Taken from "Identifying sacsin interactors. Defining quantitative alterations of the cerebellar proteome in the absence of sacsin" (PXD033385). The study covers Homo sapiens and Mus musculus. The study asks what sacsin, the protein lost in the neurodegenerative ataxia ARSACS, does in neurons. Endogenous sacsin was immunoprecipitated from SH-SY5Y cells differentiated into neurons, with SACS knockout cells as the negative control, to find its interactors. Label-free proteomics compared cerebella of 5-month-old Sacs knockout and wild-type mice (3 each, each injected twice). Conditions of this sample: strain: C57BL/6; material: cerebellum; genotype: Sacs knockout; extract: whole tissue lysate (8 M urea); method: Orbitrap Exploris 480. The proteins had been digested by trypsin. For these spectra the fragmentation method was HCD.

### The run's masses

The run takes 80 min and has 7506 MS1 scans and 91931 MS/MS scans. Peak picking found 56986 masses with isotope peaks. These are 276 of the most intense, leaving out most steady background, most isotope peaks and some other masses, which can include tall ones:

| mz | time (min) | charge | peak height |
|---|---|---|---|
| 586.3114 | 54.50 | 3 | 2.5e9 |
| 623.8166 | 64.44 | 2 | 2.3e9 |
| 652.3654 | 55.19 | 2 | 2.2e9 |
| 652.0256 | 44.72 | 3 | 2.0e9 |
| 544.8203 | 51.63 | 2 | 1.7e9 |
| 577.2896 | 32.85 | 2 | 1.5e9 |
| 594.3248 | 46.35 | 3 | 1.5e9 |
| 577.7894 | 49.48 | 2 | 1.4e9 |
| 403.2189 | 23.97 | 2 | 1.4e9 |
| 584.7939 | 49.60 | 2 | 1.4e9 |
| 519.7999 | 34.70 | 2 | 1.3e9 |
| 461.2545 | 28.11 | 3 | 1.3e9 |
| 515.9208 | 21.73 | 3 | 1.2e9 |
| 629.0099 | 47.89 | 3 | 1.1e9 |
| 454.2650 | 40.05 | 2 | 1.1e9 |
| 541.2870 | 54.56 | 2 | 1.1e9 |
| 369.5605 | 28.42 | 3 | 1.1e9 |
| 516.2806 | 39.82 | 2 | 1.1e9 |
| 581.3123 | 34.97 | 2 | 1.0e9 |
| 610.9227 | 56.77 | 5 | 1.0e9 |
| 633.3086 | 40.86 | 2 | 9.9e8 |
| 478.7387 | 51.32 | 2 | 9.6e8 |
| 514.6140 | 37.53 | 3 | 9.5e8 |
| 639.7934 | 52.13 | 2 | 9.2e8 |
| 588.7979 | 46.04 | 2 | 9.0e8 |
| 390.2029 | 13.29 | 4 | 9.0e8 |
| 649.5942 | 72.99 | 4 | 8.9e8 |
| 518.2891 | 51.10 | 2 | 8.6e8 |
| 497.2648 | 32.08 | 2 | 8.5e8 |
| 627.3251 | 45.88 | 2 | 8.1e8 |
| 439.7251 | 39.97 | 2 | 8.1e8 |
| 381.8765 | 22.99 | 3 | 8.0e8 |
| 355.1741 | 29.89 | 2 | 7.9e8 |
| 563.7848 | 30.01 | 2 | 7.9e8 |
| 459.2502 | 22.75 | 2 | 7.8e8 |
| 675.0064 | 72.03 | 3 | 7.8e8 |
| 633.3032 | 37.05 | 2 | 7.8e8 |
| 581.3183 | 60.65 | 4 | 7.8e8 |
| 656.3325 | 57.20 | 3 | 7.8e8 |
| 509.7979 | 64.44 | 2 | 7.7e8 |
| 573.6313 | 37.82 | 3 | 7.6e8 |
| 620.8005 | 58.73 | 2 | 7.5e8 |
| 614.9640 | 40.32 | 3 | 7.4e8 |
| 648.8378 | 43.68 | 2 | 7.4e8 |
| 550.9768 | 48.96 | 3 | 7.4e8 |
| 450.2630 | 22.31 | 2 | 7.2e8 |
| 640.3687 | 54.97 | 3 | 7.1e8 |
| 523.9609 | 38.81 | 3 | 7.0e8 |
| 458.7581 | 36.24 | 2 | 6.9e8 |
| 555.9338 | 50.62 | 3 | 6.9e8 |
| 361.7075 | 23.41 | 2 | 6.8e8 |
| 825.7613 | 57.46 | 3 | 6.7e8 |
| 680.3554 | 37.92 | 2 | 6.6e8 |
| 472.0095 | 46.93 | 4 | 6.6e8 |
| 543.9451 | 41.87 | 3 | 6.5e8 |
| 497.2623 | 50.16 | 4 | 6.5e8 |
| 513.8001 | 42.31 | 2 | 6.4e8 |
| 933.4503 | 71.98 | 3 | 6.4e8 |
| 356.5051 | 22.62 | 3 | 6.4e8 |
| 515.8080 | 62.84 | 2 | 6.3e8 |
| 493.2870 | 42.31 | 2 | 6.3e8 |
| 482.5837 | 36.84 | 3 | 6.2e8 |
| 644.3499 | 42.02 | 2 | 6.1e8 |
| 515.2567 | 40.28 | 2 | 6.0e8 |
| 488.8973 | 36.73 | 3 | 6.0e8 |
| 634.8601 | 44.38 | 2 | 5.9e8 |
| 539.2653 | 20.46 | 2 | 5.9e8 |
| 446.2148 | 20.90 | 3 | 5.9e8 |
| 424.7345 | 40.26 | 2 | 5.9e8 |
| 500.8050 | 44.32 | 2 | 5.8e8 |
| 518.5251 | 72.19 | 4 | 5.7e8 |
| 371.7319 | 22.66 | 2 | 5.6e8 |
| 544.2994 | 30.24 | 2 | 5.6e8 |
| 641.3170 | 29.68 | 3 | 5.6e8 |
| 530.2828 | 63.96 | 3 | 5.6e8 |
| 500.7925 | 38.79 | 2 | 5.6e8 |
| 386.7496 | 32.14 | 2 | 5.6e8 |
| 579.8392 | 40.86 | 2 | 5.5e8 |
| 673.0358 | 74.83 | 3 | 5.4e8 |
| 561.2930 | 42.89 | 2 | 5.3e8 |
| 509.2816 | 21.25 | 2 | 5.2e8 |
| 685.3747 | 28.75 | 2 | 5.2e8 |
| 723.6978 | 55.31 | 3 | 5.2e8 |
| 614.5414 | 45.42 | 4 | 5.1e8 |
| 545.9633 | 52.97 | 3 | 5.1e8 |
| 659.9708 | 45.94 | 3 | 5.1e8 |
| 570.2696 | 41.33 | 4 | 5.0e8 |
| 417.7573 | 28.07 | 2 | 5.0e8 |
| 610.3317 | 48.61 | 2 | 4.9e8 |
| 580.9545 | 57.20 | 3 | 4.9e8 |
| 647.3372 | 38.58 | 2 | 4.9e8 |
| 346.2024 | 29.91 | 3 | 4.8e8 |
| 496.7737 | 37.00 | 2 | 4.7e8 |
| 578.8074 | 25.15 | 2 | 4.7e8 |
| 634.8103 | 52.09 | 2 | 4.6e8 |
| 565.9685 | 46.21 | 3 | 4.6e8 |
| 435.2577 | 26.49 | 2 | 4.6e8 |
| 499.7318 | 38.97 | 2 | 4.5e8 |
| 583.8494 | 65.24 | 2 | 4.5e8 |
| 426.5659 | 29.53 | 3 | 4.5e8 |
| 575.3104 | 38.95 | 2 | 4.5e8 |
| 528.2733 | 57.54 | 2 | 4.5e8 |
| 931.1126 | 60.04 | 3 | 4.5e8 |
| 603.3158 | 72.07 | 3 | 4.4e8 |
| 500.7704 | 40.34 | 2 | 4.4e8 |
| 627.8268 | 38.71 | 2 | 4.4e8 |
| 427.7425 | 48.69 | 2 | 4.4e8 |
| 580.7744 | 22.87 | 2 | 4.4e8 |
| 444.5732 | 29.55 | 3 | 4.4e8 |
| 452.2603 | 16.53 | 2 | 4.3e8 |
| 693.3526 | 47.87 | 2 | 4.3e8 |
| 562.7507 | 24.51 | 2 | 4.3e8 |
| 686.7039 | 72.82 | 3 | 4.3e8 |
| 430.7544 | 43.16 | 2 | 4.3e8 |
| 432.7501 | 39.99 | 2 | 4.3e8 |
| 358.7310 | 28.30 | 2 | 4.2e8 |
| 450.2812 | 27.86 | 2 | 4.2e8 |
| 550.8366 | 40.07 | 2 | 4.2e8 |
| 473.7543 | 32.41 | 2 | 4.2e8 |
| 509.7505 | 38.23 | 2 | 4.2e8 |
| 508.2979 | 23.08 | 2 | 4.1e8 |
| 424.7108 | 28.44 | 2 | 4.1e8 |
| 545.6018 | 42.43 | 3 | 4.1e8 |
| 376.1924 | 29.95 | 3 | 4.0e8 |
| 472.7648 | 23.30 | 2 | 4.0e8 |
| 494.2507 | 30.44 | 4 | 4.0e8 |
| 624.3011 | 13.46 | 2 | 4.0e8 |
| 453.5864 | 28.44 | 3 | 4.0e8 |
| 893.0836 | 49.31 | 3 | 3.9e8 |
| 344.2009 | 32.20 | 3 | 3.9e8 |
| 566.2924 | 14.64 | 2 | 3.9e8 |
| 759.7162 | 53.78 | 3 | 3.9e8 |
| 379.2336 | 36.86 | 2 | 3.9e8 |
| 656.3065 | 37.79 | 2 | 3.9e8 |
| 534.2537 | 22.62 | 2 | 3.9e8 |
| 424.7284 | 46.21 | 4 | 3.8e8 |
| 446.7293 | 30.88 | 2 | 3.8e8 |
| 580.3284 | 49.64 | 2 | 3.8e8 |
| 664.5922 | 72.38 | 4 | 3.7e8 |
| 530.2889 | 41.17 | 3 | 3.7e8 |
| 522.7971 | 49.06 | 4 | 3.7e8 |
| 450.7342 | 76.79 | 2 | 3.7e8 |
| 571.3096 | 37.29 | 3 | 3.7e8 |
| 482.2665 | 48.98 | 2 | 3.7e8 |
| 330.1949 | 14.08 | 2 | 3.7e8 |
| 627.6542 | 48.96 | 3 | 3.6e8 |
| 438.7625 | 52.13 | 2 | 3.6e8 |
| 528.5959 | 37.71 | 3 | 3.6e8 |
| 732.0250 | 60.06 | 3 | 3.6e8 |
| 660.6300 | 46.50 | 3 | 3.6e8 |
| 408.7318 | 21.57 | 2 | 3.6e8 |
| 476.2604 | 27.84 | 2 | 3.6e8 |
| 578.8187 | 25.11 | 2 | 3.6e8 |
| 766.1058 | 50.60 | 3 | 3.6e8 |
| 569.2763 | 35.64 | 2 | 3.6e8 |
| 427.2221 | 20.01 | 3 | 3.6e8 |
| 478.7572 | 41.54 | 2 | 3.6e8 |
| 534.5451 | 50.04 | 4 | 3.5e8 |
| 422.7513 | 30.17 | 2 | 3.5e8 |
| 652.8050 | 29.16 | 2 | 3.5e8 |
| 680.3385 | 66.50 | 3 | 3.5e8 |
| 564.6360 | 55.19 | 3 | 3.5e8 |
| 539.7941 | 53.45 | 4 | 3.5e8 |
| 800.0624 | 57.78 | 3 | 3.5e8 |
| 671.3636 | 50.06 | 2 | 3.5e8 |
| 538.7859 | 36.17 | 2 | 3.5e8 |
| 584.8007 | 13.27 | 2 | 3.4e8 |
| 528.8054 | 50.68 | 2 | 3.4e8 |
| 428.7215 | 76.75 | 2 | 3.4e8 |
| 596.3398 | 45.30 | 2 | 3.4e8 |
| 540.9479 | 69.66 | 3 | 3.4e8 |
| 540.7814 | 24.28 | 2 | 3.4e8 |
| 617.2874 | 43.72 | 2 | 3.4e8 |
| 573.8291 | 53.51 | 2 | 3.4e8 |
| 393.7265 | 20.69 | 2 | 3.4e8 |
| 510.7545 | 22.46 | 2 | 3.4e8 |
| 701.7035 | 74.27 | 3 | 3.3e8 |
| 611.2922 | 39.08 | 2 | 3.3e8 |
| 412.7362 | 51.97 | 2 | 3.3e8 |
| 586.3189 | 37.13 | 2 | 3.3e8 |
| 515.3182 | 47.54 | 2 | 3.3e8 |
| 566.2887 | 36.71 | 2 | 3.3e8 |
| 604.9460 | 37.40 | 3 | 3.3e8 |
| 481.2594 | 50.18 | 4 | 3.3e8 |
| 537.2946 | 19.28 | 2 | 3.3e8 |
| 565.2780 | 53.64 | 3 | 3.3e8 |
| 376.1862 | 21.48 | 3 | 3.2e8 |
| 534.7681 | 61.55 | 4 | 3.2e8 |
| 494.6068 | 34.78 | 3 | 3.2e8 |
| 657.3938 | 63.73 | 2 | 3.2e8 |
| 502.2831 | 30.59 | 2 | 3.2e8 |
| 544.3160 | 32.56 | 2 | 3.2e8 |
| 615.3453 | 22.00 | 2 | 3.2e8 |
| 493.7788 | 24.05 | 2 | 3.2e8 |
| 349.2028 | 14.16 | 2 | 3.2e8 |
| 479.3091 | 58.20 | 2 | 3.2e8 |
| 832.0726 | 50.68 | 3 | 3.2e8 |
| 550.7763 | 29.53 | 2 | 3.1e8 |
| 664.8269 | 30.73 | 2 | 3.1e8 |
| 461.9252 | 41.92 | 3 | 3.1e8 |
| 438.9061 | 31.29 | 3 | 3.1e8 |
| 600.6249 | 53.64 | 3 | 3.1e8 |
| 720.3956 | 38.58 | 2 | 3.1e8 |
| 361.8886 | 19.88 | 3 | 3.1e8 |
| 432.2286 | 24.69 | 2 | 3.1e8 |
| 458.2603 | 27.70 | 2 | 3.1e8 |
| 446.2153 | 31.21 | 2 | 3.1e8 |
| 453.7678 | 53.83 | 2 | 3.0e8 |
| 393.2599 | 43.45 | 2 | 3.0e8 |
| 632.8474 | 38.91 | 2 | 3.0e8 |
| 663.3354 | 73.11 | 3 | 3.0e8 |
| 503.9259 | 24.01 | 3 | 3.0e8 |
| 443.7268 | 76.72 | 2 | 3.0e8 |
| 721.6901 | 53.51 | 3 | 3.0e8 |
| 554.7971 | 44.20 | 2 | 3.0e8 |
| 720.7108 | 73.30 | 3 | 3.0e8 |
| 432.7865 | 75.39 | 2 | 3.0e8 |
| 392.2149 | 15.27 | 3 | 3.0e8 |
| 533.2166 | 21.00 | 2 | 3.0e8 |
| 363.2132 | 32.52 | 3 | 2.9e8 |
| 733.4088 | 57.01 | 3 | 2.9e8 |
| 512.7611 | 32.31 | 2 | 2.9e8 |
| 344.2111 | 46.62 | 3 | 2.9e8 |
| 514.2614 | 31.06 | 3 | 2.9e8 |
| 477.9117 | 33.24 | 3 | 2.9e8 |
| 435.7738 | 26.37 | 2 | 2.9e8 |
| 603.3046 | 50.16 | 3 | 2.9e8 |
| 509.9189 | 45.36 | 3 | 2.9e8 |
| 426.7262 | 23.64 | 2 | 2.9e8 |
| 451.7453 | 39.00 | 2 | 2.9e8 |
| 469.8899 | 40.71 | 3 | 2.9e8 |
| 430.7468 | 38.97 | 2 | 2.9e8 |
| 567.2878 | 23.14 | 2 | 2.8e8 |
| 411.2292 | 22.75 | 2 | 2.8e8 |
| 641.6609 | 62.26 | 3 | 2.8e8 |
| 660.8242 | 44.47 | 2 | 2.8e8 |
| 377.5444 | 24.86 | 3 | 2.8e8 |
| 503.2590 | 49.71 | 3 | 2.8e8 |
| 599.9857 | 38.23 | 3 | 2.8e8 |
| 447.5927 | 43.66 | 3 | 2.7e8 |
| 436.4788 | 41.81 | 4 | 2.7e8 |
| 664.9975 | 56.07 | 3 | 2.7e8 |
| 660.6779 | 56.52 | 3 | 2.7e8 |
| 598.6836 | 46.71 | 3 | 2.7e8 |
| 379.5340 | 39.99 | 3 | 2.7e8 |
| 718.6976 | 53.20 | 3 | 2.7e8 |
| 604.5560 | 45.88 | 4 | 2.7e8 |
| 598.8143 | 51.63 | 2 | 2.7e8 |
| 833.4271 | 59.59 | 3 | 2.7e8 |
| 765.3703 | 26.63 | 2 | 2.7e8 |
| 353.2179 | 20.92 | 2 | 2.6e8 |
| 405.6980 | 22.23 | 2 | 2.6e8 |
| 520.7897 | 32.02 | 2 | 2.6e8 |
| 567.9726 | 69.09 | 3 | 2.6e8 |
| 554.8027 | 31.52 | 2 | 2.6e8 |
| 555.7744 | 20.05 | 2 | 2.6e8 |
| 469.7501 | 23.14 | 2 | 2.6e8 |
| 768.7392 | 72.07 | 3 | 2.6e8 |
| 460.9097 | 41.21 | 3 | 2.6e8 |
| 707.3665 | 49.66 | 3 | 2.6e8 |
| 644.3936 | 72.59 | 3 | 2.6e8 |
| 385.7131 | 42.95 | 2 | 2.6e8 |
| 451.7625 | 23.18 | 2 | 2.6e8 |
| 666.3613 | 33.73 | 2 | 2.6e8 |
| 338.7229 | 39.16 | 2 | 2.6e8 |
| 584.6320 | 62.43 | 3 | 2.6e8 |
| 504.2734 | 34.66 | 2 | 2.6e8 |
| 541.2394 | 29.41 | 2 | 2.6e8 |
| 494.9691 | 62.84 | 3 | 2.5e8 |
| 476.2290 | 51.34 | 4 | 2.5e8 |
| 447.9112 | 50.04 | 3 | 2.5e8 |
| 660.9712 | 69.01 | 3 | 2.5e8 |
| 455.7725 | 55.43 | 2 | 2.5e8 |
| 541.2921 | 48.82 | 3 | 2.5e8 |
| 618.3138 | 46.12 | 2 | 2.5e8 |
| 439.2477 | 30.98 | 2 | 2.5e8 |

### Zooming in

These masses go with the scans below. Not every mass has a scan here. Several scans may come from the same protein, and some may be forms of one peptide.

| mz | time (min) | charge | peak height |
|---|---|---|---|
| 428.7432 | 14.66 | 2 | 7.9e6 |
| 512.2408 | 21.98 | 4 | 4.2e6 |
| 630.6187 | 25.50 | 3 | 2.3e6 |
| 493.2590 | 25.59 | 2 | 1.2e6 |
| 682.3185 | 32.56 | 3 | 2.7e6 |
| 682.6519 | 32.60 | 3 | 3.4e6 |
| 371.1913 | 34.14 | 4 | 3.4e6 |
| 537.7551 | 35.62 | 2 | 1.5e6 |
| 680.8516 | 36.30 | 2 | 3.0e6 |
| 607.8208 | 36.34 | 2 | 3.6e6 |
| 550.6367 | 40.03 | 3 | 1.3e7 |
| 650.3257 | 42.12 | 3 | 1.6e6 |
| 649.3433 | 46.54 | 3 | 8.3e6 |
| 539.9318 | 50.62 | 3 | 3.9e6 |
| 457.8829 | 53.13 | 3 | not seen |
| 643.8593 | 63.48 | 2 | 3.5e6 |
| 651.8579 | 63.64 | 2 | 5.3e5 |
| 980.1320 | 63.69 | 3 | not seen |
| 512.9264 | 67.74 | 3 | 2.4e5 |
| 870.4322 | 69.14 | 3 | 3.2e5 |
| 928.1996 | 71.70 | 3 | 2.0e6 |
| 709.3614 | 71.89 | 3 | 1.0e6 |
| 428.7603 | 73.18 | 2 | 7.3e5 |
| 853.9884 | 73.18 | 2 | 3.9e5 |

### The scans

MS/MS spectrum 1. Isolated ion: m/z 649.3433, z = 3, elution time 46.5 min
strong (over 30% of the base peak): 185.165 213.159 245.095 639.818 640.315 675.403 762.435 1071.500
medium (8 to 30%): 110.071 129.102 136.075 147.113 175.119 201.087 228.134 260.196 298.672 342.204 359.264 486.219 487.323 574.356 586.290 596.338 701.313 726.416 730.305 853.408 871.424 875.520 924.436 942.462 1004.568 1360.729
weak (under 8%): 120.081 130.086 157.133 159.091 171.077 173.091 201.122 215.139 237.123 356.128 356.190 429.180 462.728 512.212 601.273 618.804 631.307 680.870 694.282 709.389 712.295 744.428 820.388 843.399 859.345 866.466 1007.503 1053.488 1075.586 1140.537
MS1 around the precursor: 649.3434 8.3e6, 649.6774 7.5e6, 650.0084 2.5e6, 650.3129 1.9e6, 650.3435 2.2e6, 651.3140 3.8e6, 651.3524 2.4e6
Assigned peaks:
129.102  y1-18
130.086  y1-17
147.113  y1
173.091  int(TA)
185.165  a2
201.087  int(AE)
201.122  int(IS)
213.159  b2
228.134  int(GAV)
245.095  int(PM(+15.99))
260.196  y2
342.204  b3
359.264  y3
429.180  int(PM(+15.99)PS)
486.219  int(PSTAE)
487.323  y5
574.356  y6
586.290  b5
675.403  y7
680.870  y14^2
744.428  y8-18
762.435  y8
853.408  b8-18
871.424  b8
875.520  y9
942.462  b9
1004.568  y10
1007.503  b10-64
1053.488  b10-18
1071.500  b10
1360.729  y14
Plausible peptides:
* VLEPM(+15.99)PSTAEISTSGAVLK - firm, 99%
Protein: Contactin-1 (Cntn1, P12960)

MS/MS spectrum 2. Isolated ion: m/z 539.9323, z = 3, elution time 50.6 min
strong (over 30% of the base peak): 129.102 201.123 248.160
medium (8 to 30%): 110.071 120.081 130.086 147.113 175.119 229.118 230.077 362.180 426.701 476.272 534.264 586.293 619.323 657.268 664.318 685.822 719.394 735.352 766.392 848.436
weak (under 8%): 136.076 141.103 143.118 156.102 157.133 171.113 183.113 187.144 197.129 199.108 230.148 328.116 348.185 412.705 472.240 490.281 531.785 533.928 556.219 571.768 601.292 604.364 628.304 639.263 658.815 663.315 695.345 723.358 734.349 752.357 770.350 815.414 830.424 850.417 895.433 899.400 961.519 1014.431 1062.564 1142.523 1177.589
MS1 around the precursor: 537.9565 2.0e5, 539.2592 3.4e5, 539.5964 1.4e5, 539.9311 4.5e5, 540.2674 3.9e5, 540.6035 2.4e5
Assigned peaks: -
Plausible peptides: no peptide assigned

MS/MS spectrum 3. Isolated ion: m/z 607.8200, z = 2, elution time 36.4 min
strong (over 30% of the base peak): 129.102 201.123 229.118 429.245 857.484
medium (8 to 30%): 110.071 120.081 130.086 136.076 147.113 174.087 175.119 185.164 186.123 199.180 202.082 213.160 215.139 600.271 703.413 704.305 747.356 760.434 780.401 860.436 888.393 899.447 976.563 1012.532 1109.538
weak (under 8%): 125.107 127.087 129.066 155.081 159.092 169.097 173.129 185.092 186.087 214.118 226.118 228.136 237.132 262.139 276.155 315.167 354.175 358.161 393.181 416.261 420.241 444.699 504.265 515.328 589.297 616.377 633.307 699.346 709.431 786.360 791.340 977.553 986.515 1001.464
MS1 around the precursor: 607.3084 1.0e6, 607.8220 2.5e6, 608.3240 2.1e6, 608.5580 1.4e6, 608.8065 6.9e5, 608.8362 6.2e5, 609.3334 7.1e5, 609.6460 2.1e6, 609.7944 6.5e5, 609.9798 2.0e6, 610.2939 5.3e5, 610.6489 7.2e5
Assigned peaks:
175.119  y1
201.123  a2
229.118  b2
358.161  b3
416.261  y3
420.241  y8-18^2
429.245  y8^2
515.328  y4
616.377  y5
703.413  y6
760.434  y7
857.484  y8
Plausible peptides:
* DLEPGSTVQLR - firm, 99%
Protein: Alpha-1B-glycoprotein (A1bg, Q19LI2)

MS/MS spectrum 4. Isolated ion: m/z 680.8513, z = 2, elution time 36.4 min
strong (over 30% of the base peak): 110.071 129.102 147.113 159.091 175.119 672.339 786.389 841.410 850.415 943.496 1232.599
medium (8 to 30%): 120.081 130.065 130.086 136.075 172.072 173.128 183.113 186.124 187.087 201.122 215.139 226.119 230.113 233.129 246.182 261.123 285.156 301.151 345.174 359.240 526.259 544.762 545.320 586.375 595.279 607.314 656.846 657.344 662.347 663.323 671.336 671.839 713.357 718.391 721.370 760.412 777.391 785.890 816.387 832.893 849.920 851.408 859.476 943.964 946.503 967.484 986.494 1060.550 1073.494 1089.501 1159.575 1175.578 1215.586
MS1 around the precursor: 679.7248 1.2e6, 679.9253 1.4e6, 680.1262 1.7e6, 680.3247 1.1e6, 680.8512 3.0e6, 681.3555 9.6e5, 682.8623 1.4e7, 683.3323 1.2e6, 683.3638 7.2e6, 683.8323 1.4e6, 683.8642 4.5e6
Assigned peaks:
159.091  W immonium
175.119  y1
186.124  b2
301.151  b3
359.240  y3
545.320  y4
671.839  parent-18^2
672.339  parent-17^2
816.387  b8
859.476  y7
946.503  y8
1060.550  y9
1073.494  b10
1175.578  y10
1215.586  y11-17
1232.599  y11
Plausible peptides:
* KGN(+0.98)NSSNIWALR - firm, 99%
Protein: Beta-adducin (Add2, Q9QYB8)

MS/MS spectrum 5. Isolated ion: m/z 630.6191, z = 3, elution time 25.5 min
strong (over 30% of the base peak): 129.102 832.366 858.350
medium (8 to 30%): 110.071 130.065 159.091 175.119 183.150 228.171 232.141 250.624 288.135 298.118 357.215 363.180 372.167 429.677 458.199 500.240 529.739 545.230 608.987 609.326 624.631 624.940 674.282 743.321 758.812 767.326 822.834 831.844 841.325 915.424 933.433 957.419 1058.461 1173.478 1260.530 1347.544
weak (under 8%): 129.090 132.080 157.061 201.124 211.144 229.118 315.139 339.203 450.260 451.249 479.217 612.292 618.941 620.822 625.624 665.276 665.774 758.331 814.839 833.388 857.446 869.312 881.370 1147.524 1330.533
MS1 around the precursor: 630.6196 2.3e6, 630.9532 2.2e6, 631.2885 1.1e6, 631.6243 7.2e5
Assigned peaks:
110.071  H immonium
159.091  W immonium
175.119  y1
201.124  int(TV)
211.144  b2-17
228.171  b2
229.118  int(VE)
232.141  y2
250.624  y4^2
315.139  y5^2
339.203  b3-18
357.215  b3
363.180  y3
372.167  y6^2
429.677  y7^2
479.217  y8^2
500.240  y4
529.739  y9^2
624.940  parent-17^3
665.276  y12-18^2
665.774  y12-17^2
674.282  y12^2
743.321  y6
758.331  y13-18^2
758.812  y13-17^2
767.326  y13^2
822.834  y14-18^2
831.844  y14^2
841.325  y7-17
858.350  y7
881.370  y15^2
915.424  b8-18
933.433  b8
957.419  y8
1058.461  y9
1147.524  b10
1173.478  y10
1260.530  y11
1330.533  y12-17
1347.544  y12
Plausible peptides:
* KVEWSSDTVDNEHMGR - firm, 99%
Protein: E3 ubiquitin-protein ligase PPP1R11 (Ppp1r11, Q8K1L5)

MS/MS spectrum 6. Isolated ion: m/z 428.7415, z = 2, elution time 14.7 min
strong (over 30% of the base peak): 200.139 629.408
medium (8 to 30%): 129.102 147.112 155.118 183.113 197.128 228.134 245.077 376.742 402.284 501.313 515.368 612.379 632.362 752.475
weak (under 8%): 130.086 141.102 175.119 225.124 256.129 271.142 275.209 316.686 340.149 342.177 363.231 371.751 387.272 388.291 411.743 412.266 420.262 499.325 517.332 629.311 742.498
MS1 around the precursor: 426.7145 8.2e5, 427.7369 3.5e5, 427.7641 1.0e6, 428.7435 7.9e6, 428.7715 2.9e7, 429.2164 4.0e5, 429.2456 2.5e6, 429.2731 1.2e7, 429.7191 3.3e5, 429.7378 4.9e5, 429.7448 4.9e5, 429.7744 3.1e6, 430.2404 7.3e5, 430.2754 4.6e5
Assigned peaks: -
Plausible peptides: no peptide assigned
A peptide near this m/z would explain some peaks: NINIVRK, 2+, precursor 428.77. Ions: y1 147.112, b2 228.134, b3 342.177, y3 402.284, y4 515.368, y5 629.408, y6 742.498

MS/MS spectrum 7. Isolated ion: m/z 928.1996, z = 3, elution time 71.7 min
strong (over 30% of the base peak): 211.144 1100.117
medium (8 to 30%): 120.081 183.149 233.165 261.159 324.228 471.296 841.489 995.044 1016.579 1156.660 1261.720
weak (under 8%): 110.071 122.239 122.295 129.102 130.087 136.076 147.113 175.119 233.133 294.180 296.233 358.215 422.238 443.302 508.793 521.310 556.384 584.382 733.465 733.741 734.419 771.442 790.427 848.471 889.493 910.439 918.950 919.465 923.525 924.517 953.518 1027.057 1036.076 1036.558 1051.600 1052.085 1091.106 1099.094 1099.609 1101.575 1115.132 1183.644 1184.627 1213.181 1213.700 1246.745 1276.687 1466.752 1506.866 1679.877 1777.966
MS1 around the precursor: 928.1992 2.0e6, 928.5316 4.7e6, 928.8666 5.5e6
Assigned peaks:
120.081  F immonium
129.102  y1-18
130.087  y1-17
136.076  Y immonium
147.113  y1
183.149  int(IP-28)
211.144  int(IP)
233.165  a2
261.159  b2
294.180  y2
324.228  int(IPL)
358.215  b3
422.238  y3
443.302  a4
471.296  b4
508.793  y9^2
521.310  y4
556.384  a5
584.382  b5
733.465  y6
841.489  y22^3
848.471  y7
923.525  b16-18^2
995.044  y17^2
1016.579  y9
1051.600  y18^2
1091.106  y19-18^2
1100.117  y19^2
1156.660  y20^2
1213.181  y21^2
1261.720  y22^2
1276.687  y11
Plausible peptides:
* FIPLIPIPERTTKPYPADIVVQFK - firm, 99%
Protein: Contactin-1 (Cntn1, P12960)

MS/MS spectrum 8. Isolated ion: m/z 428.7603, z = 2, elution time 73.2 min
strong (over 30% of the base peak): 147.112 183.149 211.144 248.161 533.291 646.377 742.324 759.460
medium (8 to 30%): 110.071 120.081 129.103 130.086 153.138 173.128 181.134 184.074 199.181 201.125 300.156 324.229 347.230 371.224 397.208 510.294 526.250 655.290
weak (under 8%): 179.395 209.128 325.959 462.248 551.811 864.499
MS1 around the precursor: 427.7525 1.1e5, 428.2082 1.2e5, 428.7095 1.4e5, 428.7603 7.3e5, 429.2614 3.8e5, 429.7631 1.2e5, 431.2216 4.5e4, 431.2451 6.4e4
Assigned peaks:
129.103  y1-18
130.086  y1-17
147.112  y1
173.128  int(VT-28)
183.149  a2
201.125  int(VT)
211.144  b2
248.161  y2
300.156  int(LAD)
324.229  b3
347.230  y3
371.224  y7-18^2
462.248  y4
510.294  b5
533.291  y5
646.377  y6
759.460  y7
Plausible peptides:
* PLLADVTK - firm, 99%
Protein: Peroxiredoxin-2 (Prdx2, Q61171)

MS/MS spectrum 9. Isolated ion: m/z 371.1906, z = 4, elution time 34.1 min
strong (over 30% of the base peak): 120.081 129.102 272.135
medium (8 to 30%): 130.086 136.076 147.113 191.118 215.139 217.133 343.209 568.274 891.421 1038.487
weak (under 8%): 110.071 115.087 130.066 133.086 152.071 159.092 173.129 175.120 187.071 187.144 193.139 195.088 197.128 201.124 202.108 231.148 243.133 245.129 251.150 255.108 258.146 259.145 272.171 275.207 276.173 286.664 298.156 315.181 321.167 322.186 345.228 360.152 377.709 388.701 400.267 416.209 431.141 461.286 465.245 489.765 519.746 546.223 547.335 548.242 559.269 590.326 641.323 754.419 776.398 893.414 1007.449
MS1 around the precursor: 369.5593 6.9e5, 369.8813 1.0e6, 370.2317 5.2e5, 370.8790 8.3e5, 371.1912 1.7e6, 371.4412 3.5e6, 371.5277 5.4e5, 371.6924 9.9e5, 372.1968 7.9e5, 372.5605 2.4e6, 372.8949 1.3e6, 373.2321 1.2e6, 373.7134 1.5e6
Assigned peaks:
120.081  F immonium
129.102  y1-18
130.086  y1-17
147.113  y1
159.092  W immonium
191.118  a2
231.148  y3^2
275.207  y2
286.664  y4-18^2
360.152  int(PFD)
388.701  y6^2
431.141  int(DGEE)
461.286  y3
519.746  y8^2
546.223  int(PFDGE)
559.269  y9-18^2
568.274  y9^2
590.326  y4
776.398  y6
891.421  y7
1038.487  y8
Plausible peptides:
* AFKPFDGEEWKK - firm, 99%
Protein: Contactin-1 (Cntn1, P12960)

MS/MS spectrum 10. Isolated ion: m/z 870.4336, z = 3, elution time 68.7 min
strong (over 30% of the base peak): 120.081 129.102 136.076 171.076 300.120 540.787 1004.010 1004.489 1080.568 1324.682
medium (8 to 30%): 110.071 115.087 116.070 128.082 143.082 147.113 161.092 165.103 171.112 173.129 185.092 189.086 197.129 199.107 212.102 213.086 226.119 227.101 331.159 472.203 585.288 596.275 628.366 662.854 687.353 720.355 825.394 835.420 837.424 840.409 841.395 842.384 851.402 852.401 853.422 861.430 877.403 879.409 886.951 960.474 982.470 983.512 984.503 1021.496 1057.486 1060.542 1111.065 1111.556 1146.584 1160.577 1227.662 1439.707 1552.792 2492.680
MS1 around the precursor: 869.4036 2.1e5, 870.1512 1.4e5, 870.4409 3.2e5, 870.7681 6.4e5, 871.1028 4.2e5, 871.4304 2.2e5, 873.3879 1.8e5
Assigned peaks:
120.081  F immonium
129.102  y1-18
136.076  Y immonium
147.113  y1
161.092  a2
171.076  b2-18
185.092  int(DP-28)
189.086  b2
199.107  int(PE-28)
213.086  int(DP)
227.101  int(PE)
300.120  b3-18
472.203  b5-18
540.787  y9^2
585.288  b6-18
628.366  y5
662.854  y11^2
720.355  y12^2
886.951  y15^2
960.474  y16^2
983.512  y8
1004.010  y17^2
1057.486  b10
1060.542  y18^2
1080.568  y9
1111.065  y19^2
1146.584  y20^2
1324.682  y11
1439.707  y12
1552.792  y13
Plausible peptides:
* STEATLSFGYLDPFPPEERPEVK - firm, 99%
Protein: Contactin-1 (Cntn1, P12960)

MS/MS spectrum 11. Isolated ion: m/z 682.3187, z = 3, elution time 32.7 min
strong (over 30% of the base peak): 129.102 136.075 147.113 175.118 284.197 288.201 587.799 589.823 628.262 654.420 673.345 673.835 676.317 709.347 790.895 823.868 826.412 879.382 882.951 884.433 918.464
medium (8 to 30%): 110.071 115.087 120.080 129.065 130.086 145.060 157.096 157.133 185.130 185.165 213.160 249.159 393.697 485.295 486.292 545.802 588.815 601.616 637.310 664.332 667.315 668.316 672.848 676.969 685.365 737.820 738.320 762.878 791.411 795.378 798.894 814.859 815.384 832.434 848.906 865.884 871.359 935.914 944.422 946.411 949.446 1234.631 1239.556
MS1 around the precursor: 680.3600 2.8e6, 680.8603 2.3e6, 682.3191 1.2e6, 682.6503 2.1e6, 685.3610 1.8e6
Assigned peaks:
120.080  F immonium
175.118  y1
288.201  y2
587.799  y10^2
628.262  b6
676.317  parent-18^3
685.365  y6
709.347  y13^2
737.820  b14^2
738.320  b14^2 M+1
795.378  y15^2
814.859  b16^2
823.868  y16^2
832.434  y7
871.359  b9
879.382  b17^2
935.914  b18^2
Plausible peptides:
* (+42.01)-AERGGDGGEGERFNPGELR - firm, 99%
Protein: Transcription elongation regulator 1 (Tcerg1, Q8CGF7)

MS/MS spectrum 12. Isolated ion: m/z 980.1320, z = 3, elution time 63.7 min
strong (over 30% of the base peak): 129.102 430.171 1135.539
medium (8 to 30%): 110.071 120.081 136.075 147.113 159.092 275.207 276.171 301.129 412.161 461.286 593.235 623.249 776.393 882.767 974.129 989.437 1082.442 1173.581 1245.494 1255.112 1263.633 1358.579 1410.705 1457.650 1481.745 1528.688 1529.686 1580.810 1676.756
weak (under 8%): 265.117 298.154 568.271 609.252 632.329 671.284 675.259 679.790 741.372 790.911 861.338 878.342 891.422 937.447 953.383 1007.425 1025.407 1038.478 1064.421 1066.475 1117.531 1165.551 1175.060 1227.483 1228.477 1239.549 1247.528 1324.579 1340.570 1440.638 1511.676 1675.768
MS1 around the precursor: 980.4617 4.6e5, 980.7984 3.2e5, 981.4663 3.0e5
Against scan 9, this peptide measures about 1456.64 Da heavier. Shared peaks include scan 9's y1, y2, y3, y6, y7, y8 and y9^2.
Assigned peaks:
110.071  H immonium
120.081  F immonium
129.102  y1-18
136.075  Y immonium
147.113  y1
159.092  W immonium
265.117  a2
275.207  y2
276.171  int(FK)
301.129  int(YH)
412.161  b3-18
430.171  b3
461.286  y3
568.271  y9^2
593.235  b4
623.249  b10^2
632.329  y10^2
671.284  b11-17^2
675.259  int(PFDGEE)
679.790  b11^2
741.372  y12^2
776.393  y6
790.911  y13^2
878.342  b7
882.767  y22^3
891.422  y7
974.129  parent-18^3
1025.407  b8
1038.478  y8
1064.421  b9-18
1082.442  b9
1117.531  y9-18
1135.539  y9
1173.581  y20^2
1227.483  b10-18
1228.477  b10-17
1239.549  b21^2
1245.494  b10
1255.112  y21^2
1263.633  y10
1340.570  b11-18
1358.579  b11
1410.705  y11
1440.638  b12-17
1457.650  b12
1481.745  y12
1511.676  b13-17
1528.688  b13
1529.686  b13 M+1
1580.810  y13
1675.768  b14
Plausible peptides:
* EYHYGNNFGYIVAFKPFDGEEWKK - firm, 99%
Protein: Contactin-1 (Cntn1, P12960)

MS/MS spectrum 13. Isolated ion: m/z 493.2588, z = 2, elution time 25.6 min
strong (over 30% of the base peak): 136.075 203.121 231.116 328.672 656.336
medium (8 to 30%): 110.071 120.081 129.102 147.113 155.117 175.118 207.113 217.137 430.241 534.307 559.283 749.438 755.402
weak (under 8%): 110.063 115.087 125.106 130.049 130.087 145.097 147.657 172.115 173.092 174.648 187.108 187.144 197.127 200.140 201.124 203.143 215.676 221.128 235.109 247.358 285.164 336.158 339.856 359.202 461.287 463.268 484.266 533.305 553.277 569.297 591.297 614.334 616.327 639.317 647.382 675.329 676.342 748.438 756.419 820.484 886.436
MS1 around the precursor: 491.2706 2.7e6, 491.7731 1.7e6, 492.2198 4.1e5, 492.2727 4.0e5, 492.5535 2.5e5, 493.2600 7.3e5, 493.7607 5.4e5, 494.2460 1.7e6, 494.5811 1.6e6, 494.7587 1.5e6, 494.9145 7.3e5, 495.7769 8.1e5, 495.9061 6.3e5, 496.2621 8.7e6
Assigned peaks:
197.127  int(VP)
203.121  a2
207.113  y4-17^2
231.116  b2
328.672  y6^2
359.202  y3
430.241  y4
559.283  y5
656.336  y6
755.402  y7
886.436  y8
Plausible peptides:
* VMVPEAPRS - firm, 99%
Protein: Hydroxyacyl-thioester dehydratase type 2 (Rpp14, J3QMX0)

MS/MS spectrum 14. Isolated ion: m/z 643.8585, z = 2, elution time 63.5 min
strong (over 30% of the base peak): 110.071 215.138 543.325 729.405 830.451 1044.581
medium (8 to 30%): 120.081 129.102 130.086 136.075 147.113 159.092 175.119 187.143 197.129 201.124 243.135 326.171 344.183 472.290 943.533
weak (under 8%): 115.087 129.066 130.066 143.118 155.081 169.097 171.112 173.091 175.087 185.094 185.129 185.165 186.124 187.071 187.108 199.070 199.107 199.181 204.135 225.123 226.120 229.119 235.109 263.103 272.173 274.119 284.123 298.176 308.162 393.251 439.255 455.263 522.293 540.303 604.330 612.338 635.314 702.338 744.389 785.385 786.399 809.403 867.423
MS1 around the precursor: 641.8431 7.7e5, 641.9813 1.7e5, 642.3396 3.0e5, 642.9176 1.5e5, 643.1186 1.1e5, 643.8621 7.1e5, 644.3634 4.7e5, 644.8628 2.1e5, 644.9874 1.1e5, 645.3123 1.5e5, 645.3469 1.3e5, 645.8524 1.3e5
Assigned peaks:
159.092  W immonium
169.097  int(AP)
175.119  y1
201.124  int(LS)
215.138  a2
225.123  b2-18
243.135  b2
298.176  int(PLS)
326.171  b3-18
344.183  b3
439.255  b4-18
455.263  y4-17
472.290  y4
540.303  b5-18
543.325  y5
729.405  y6
744.389  b6
830.451  y7
943.533  y8
1044.581  y9
Plausible peptides:
* ELTITWAPLSR - firm, 99%
Protein: Contactin-1 (Cntn1, P12960)

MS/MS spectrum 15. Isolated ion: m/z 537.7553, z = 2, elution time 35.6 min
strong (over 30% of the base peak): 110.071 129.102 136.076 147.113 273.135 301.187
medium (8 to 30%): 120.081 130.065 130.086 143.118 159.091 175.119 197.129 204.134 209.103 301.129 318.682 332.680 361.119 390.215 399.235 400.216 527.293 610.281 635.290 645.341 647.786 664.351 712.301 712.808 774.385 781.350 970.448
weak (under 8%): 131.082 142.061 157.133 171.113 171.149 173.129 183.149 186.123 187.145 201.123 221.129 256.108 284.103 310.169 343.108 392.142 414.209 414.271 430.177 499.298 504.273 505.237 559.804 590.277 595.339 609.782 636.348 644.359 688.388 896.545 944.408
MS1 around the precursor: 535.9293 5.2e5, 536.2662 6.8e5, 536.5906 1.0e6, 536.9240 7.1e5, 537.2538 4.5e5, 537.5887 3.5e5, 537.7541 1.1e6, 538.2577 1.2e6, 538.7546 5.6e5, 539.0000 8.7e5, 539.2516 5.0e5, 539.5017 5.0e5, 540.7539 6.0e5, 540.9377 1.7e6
Assigned peaks:
129.102  y1-18
130.086  y1-17
147.113  y1
159.091  W immonium
186.123  y2-18
204.134  y2
273.135  a2
284.103  b2-17
301.129  b2
301.187  y3
343.108  int(EC(+57.02)A-18)
361.119  int(EC(+57.02)A)
414.271  y4
430.177  b3
645.341  y6
774.385  y7
Plausible peptides:
* NWEC(+57.02)AIPGK - firm, 99%
Protein: SUMO-conjugating enzyme UBC9 (Ube2i, P63280)
Likely co-fragmented peptide: RIEQHYFEDWGK, 3+, precursor 536.59. Ions: y3 390.215, b3 399.235, y4 505.237, b4 527.293, b5 664.351, y6 781.350

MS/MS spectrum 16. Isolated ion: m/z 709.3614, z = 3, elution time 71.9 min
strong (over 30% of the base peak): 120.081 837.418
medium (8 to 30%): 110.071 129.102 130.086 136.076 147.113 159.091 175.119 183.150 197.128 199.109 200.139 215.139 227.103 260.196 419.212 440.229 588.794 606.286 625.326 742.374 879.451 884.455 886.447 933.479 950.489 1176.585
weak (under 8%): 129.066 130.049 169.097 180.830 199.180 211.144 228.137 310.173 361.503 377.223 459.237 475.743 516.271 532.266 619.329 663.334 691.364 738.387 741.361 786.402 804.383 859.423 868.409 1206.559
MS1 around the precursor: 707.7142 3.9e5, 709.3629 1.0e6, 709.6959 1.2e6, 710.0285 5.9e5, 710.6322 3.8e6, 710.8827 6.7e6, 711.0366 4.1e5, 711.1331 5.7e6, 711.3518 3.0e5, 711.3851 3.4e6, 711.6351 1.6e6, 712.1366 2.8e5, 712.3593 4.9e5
Assigned peaks:
110.071  H immonium
120.081  F immonium
129.102  y1-18
130.086  y1-17
147.113  y1
169.097  int(AP)
183.150  int(LP-28)
199.109  int(PE-28)
211.144  int(LP)
227.103  int(PE)
260.196  y2
419.212  y7^2
440.229  b7^2
475.743  b8^2
588.794  b10^2
619.329  int(PHRLD)
625.326  y5
738.387  y13^2
742.374  b13-18^2
837.418  y7
859.423  b15-18^2
868.409  b15^2
879.451  b7
933.479  y16^2
950.489  b8
1176.585  b10
Plausible peptides:
* (+42.01)-AFPHRLDAPELPDFSMLK - firm, 99%
Protein: Vacuolar protein sorting-associated protein 33B (Vps33b, P59016)

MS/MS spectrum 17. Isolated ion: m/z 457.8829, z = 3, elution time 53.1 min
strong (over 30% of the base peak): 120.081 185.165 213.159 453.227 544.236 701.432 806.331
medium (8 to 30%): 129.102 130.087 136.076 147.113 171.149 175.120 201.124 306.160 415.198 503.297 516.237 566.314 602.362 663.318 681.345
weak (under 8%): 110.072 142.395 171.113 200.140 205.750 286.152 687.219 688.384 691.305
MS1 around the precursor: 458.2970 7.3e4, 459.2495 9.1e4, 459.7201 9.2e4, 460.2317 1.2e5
Assigned peaks:
120.081  F immonium
175.120  y1
286.152  b2
306.160  y2
415.198  b3
453.227  y3
544.236  b4
566.314  y4
681.345  y5
691.305  b5
806.331  b6
Plausible peptides:
* REEEFDLFMR - firm, 99%
Protein: SWI/SNF-related matrix-associated actin-dependent regulator of chromatin subfamily A member 2 (Smarca2, Q6DIC0)

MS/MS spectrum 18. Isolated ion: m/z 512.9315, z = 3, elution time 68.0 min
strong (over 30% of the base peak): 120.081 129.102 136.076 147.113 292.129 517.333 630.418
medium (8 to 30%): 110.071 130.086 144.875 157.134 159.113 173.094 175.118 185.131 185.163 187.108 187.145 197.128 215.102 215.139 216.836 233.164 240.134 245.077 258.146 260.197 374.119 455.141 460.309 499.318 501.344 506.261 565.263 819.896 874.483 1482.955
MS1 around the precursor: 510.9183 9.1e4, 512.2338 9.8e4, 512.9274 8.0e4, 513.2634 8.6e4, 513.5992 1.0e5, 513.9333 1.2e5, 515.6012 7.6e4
Assigned peaks:
120.081  F immonium
129.102  y1-18
130.086  y1-17
147.113  y1
187.145  y3^2
240.134  int(LGS-18)
245.077  int(ED)
258.146  int(LGS)
260.197  y2
292.129  b3
374.119  int(EED)
460.309  y4
499.318  y5-18
517.333  y5
630.418  y6
874.483  y8
Plausible peptides:
* SGFIEEDELGSILK - firm, 99%
Protein: Parvalbumin alpha (Pvalb, P32848)

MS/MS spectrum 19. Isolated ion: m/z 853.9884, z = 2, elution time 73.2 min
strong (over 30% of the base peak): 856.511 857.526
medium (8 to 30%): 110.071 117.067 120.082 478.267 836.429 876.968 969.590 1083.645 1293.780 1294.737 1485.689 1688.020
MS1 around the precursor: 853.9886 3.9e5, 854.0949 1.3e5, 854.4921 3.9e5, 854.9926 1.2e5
Assigned peaks:
856.511  y8
969.590  y9
1083.645  y10
1293.780  y12
Plausible peptides:
* EGGLGPLNIPLLADVTK - good, 90%
Protein: Peroxiredoxin-2 (Prdx2, Q61171)

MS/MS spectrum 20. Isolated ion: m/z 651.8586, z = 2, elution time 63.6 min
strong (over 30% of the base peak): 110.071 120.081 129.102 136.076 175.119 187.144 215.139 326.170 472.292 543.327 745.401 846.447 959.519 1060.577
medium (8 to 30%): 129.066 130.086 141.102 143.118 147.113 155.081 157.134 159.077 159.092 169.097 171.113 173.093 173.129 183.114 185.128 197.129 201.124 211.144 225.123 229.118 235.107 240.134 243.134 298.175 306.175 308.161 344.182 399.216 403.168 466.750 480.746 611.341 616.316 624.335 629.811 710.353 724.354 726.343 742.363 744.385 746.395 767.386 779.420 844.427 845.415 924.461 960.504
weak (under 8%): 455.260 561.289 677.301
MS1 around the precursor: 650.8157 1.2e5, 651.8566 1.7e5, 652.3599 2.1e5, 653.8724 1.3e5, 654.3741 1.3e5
Compared with scan 14, this peptide measures about 16.00 Da heavier. The peaks in common include that scan's b2, b3, y1, y4 and y5. Moved by the same mass: scan 14's y6 to 745.401, y7 to 846.447, y9 to 1060.577.
Assigned peaks:
159.092  W immonium
175.119  y1
215.139  a2
225.123  b2-18
243.134  b2
298.175  int(PLS)
326.170  b3-18
344.182  b3
455.260  y4-17
472.292  y4
543.327  y5
745.401  y6
846.447  y7
1060.577  y9
Plausible peptides:
* ELTITW(+15.99)APLSR - fair, 75%
Protein: Contactin-1 (Cntn1, P12960), if the peptide is right

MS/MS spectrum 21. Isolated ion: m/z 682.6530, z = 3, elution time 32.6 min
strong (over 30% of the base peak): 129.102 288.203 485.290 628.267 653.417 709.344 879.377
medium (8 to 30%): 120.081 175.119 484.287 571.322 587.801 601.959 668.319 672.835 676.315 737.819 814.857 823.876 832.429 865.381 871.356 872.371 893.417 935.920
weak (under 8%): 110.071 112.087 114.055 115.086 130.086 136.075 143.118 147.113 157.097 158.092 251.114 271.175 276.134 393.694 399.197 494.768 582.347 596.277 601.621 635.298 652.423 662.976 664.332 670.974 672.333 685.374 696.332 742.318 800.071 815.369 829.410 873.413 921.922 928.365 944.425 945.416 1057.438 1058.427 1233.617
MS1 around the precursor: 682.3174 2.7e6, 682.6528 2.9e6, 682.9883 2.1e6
Relative to scan 11, this peptide measures about 1.00 Da heavier. The peaks in common include that scan's y1, y2, y7, y10^2, y13^2 and y16^2.
Assigned peaks:
112.087  R-17 immonium
120.081  F immonium
158.092  y1-17
175.119  y1
271.175  y2-17
288.203  y2
494.768  y8^2
571.322  y5
587.801  y10^2
601.621  y17^3
601.959  y17^3 M+1
709.344  y13^2
823.876  y16^2
832.429  y7
871.356  b17-17^2
893.417  y17-17^2
Plausible peptides:
* (+43.01)-AERGGDGGEGERFNPGELR - fair, 80%
Protein: Transcription elongation regulator 1 (Tcerg1, Q8CGF7), if the peptide is right

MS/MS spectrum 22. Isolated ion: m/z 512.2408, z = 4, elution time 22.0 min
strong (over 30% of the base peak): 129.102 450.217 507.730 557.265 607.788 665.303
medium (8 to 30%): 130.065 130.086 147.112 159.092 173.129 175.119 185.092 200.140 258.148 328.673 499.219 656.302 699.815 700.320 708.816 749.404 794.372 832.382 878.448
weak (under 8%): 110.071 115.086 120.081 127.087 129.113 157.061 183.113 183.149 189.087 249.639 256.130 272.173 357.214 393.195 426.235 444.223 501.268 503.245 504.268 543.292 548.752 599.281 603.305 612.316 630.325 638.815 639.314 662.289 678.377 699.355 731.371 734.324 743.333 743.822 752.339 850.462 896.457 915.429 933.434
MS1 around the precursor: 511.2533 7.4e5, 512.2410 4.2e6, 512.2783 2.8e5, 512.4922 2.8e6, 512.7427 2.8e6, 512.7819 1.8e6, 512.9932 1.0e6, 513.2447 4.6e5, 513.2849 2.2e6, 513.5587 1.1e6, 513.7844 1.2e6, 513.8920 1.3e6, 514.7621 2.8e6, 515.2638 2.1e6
Against scan 5, the neutral mass is about 156.10 Da heavier. Recurring here: scan 5's b3, b8 and y1. Moved by the same mass, divided by the ion's charge: scan 5's y4^2 to 328.673 (y5^2 here), y5^2 to 393.195 (y6^2 here), y6^2 to 450.217 (y7^2 here), y7^2 to 507.730 (y8^2 here), y8^2 to 557.265 (y9^2 here).
Assigned peaks:
110.071  H immonium
129.113  R immonium
130.086  y3^3
159.092  W immonium
175.119  y1
328.673  y5^2
357.214  b3
393.195  y6^2
450.217  y7^2
499.219  y8-17^2
501.268  y4-18
507.730  y8^2
543.292  b4
548.752  y9-17^2
557.265  y9^2
599.281  y10-17^2
607.788  y10^2
612.316  b5-18
630.325  b5
639.314  y5-17
656.302  y11-18^2
665.303  y11^2
699.815  y12-18^2
700.320  y12-18^2 M+1
708.816  y12^2
743.333  y13-18^2
743.822  y13-17^2
752.339  y13^2
832.382  b7
915.429  b8-18
933.434  b8
Plausible peptides:
* KVEWSSDTVDNEHMGRR - firm, 99%
Protein: E3 ubiquitin-protein ligase PPP1R11 (Ppp1r11, Q8K1L5)

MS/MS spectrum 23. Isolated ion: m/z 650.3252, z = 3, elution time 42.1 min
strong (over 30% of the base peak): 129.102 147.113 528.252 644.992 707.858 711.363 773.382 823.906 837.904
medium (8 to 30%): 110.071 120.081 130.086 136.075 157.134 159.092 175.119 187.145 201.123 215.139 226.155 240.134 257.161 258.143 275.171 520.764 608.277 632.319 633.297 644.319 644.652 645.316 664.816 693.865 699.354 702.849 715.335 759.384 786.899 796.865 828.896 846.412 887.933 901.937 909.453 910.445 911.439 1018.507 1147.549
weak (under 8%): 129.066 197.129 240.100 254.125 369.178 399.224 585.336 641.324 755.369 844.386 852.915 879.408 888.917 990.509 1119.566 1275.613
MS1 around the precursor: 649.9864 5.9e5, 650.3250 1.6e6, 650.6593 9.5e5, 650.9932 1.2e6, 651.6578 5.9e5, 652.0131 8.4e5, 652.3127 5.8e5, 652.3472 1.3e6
Assigned peaks:
120.081  F immonium
129.102  y1-18
130.086  y1-17
147.113  y1
254.125  b2-17
257.161  y2-18
258.143  y2-17
275.171  y2
399.224  b7^2
520.764  b9^2
528.252  b5
644.319  parent-18^3
644.652  parent-17^3
644.992  parent-17^3 M+1
699.354  b12-17^2
702.849  y11-17^2
707.858  b12^2
711.363  y11^2
773.382  b13^2
828.896  b14-18^2
837.904  b14^2
901.937  b15^2
909.453  y7
Plausible peptides:
* NRAADLRQDFNLMEQK - good, 90%
Protein: Beta-adducin (Add2, Q9QYB8)

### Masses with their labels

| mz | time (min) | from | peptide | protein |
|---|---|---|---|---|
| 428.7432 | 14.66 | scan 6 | unlabelled | - |
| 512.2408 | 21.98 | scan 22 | KVEWSSDTVDNEHMGRR | Ppp1r11 |
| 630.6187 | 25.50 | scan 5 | KVEWSSDTVDNEHMGR | Ppp1r11 |
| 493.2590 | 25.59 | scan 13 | VMVPEAPRS | Rpp14 |
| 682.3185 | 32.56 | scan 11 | (+42.01)-AERGGDGGEGERFNPGELR | Tcerg1 |
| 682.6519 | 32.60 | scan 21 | (+43.01)-AERGGDGGEGERFNPGELR (uncertain) | Tcerg1, if the peptide is right |
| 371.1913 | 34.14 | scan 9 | AFKPFDGEEWKK | Cntn1 |
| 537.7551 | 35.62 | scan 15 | NWEC(+57.02)AIPGK | Ube2i |
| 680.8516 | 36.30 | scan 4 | KGN(+0.98)NSSNIWALR | Add2 |
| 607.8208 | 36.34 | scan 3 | DLEPGSTVQLR | A1bg |
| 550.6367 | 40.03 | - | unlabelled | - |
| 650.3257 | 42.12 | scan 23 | NRAADLRQDFNLMEQK | Add2 |
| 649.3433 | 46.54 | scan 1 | VLEPM(+15.99)PSTAEISTSGAVLK | Cntn1 |
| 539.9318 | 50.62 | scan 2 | unlabelled | - |
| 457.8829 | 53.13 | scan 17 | REEEFDLFMR | Smarca2 |
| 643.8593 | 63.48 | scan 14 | ELTITWAPLSR | Cntn1 |
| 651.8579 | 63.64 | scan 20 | ELTITW(+15.99)APLSR (uncertain) | Cntn1, if the peptide is right |
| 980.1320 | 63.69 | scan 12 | EYHYGNNFGYIVAFKPFDGEEWKK | Cntn1 |
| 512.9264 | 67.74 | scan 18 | SGFIEEDELGSILK | Pvalb |
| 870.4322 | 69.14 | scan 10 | STEATLSFGYLDPFPPEERPEVK | Cntn1 |
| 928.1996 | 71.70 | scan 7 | FIPLIPIPERTTKPYPADIVVQFK | Cntn1 |
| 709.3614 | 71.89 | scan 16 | (+42.01)-AFPHRLDAPELPDFSMLK | Vps33b |
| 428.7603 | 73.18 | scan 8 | PLLADVTK | Prdx2 |
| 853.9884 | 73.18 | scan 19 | EGGLGPLNIPLLADVTK | Prdx2 |

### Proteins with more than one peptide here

- Scans 1, 7, 9, 10, 12 and 14: 6 peptides of Contactin-1 (Cntn1, P12960). These scans cover residues 125-147, 226-249, 278-296 and 724-758 of its 1020 residues. Scan 20 may belong here too.
- Scans 4 and 23: 2 peptides of Beta-adducin (Add2, Q9QYB8). These scans cover residues 36-51 and 77-88 of its 725 residues.
- Scans 5 and 22: 2 peptides of E3 ubiquitin-protein ligase PPP1R11 (Ppp1r11, Q8K1L5). These scans cover residues 45-61 of its 131 residues.
- Scans 8 and 19: 2 peptides of Peroxiredoxin-2 (Prdx2, Q61171). These scans cover residues 93-109 of its 198 residues.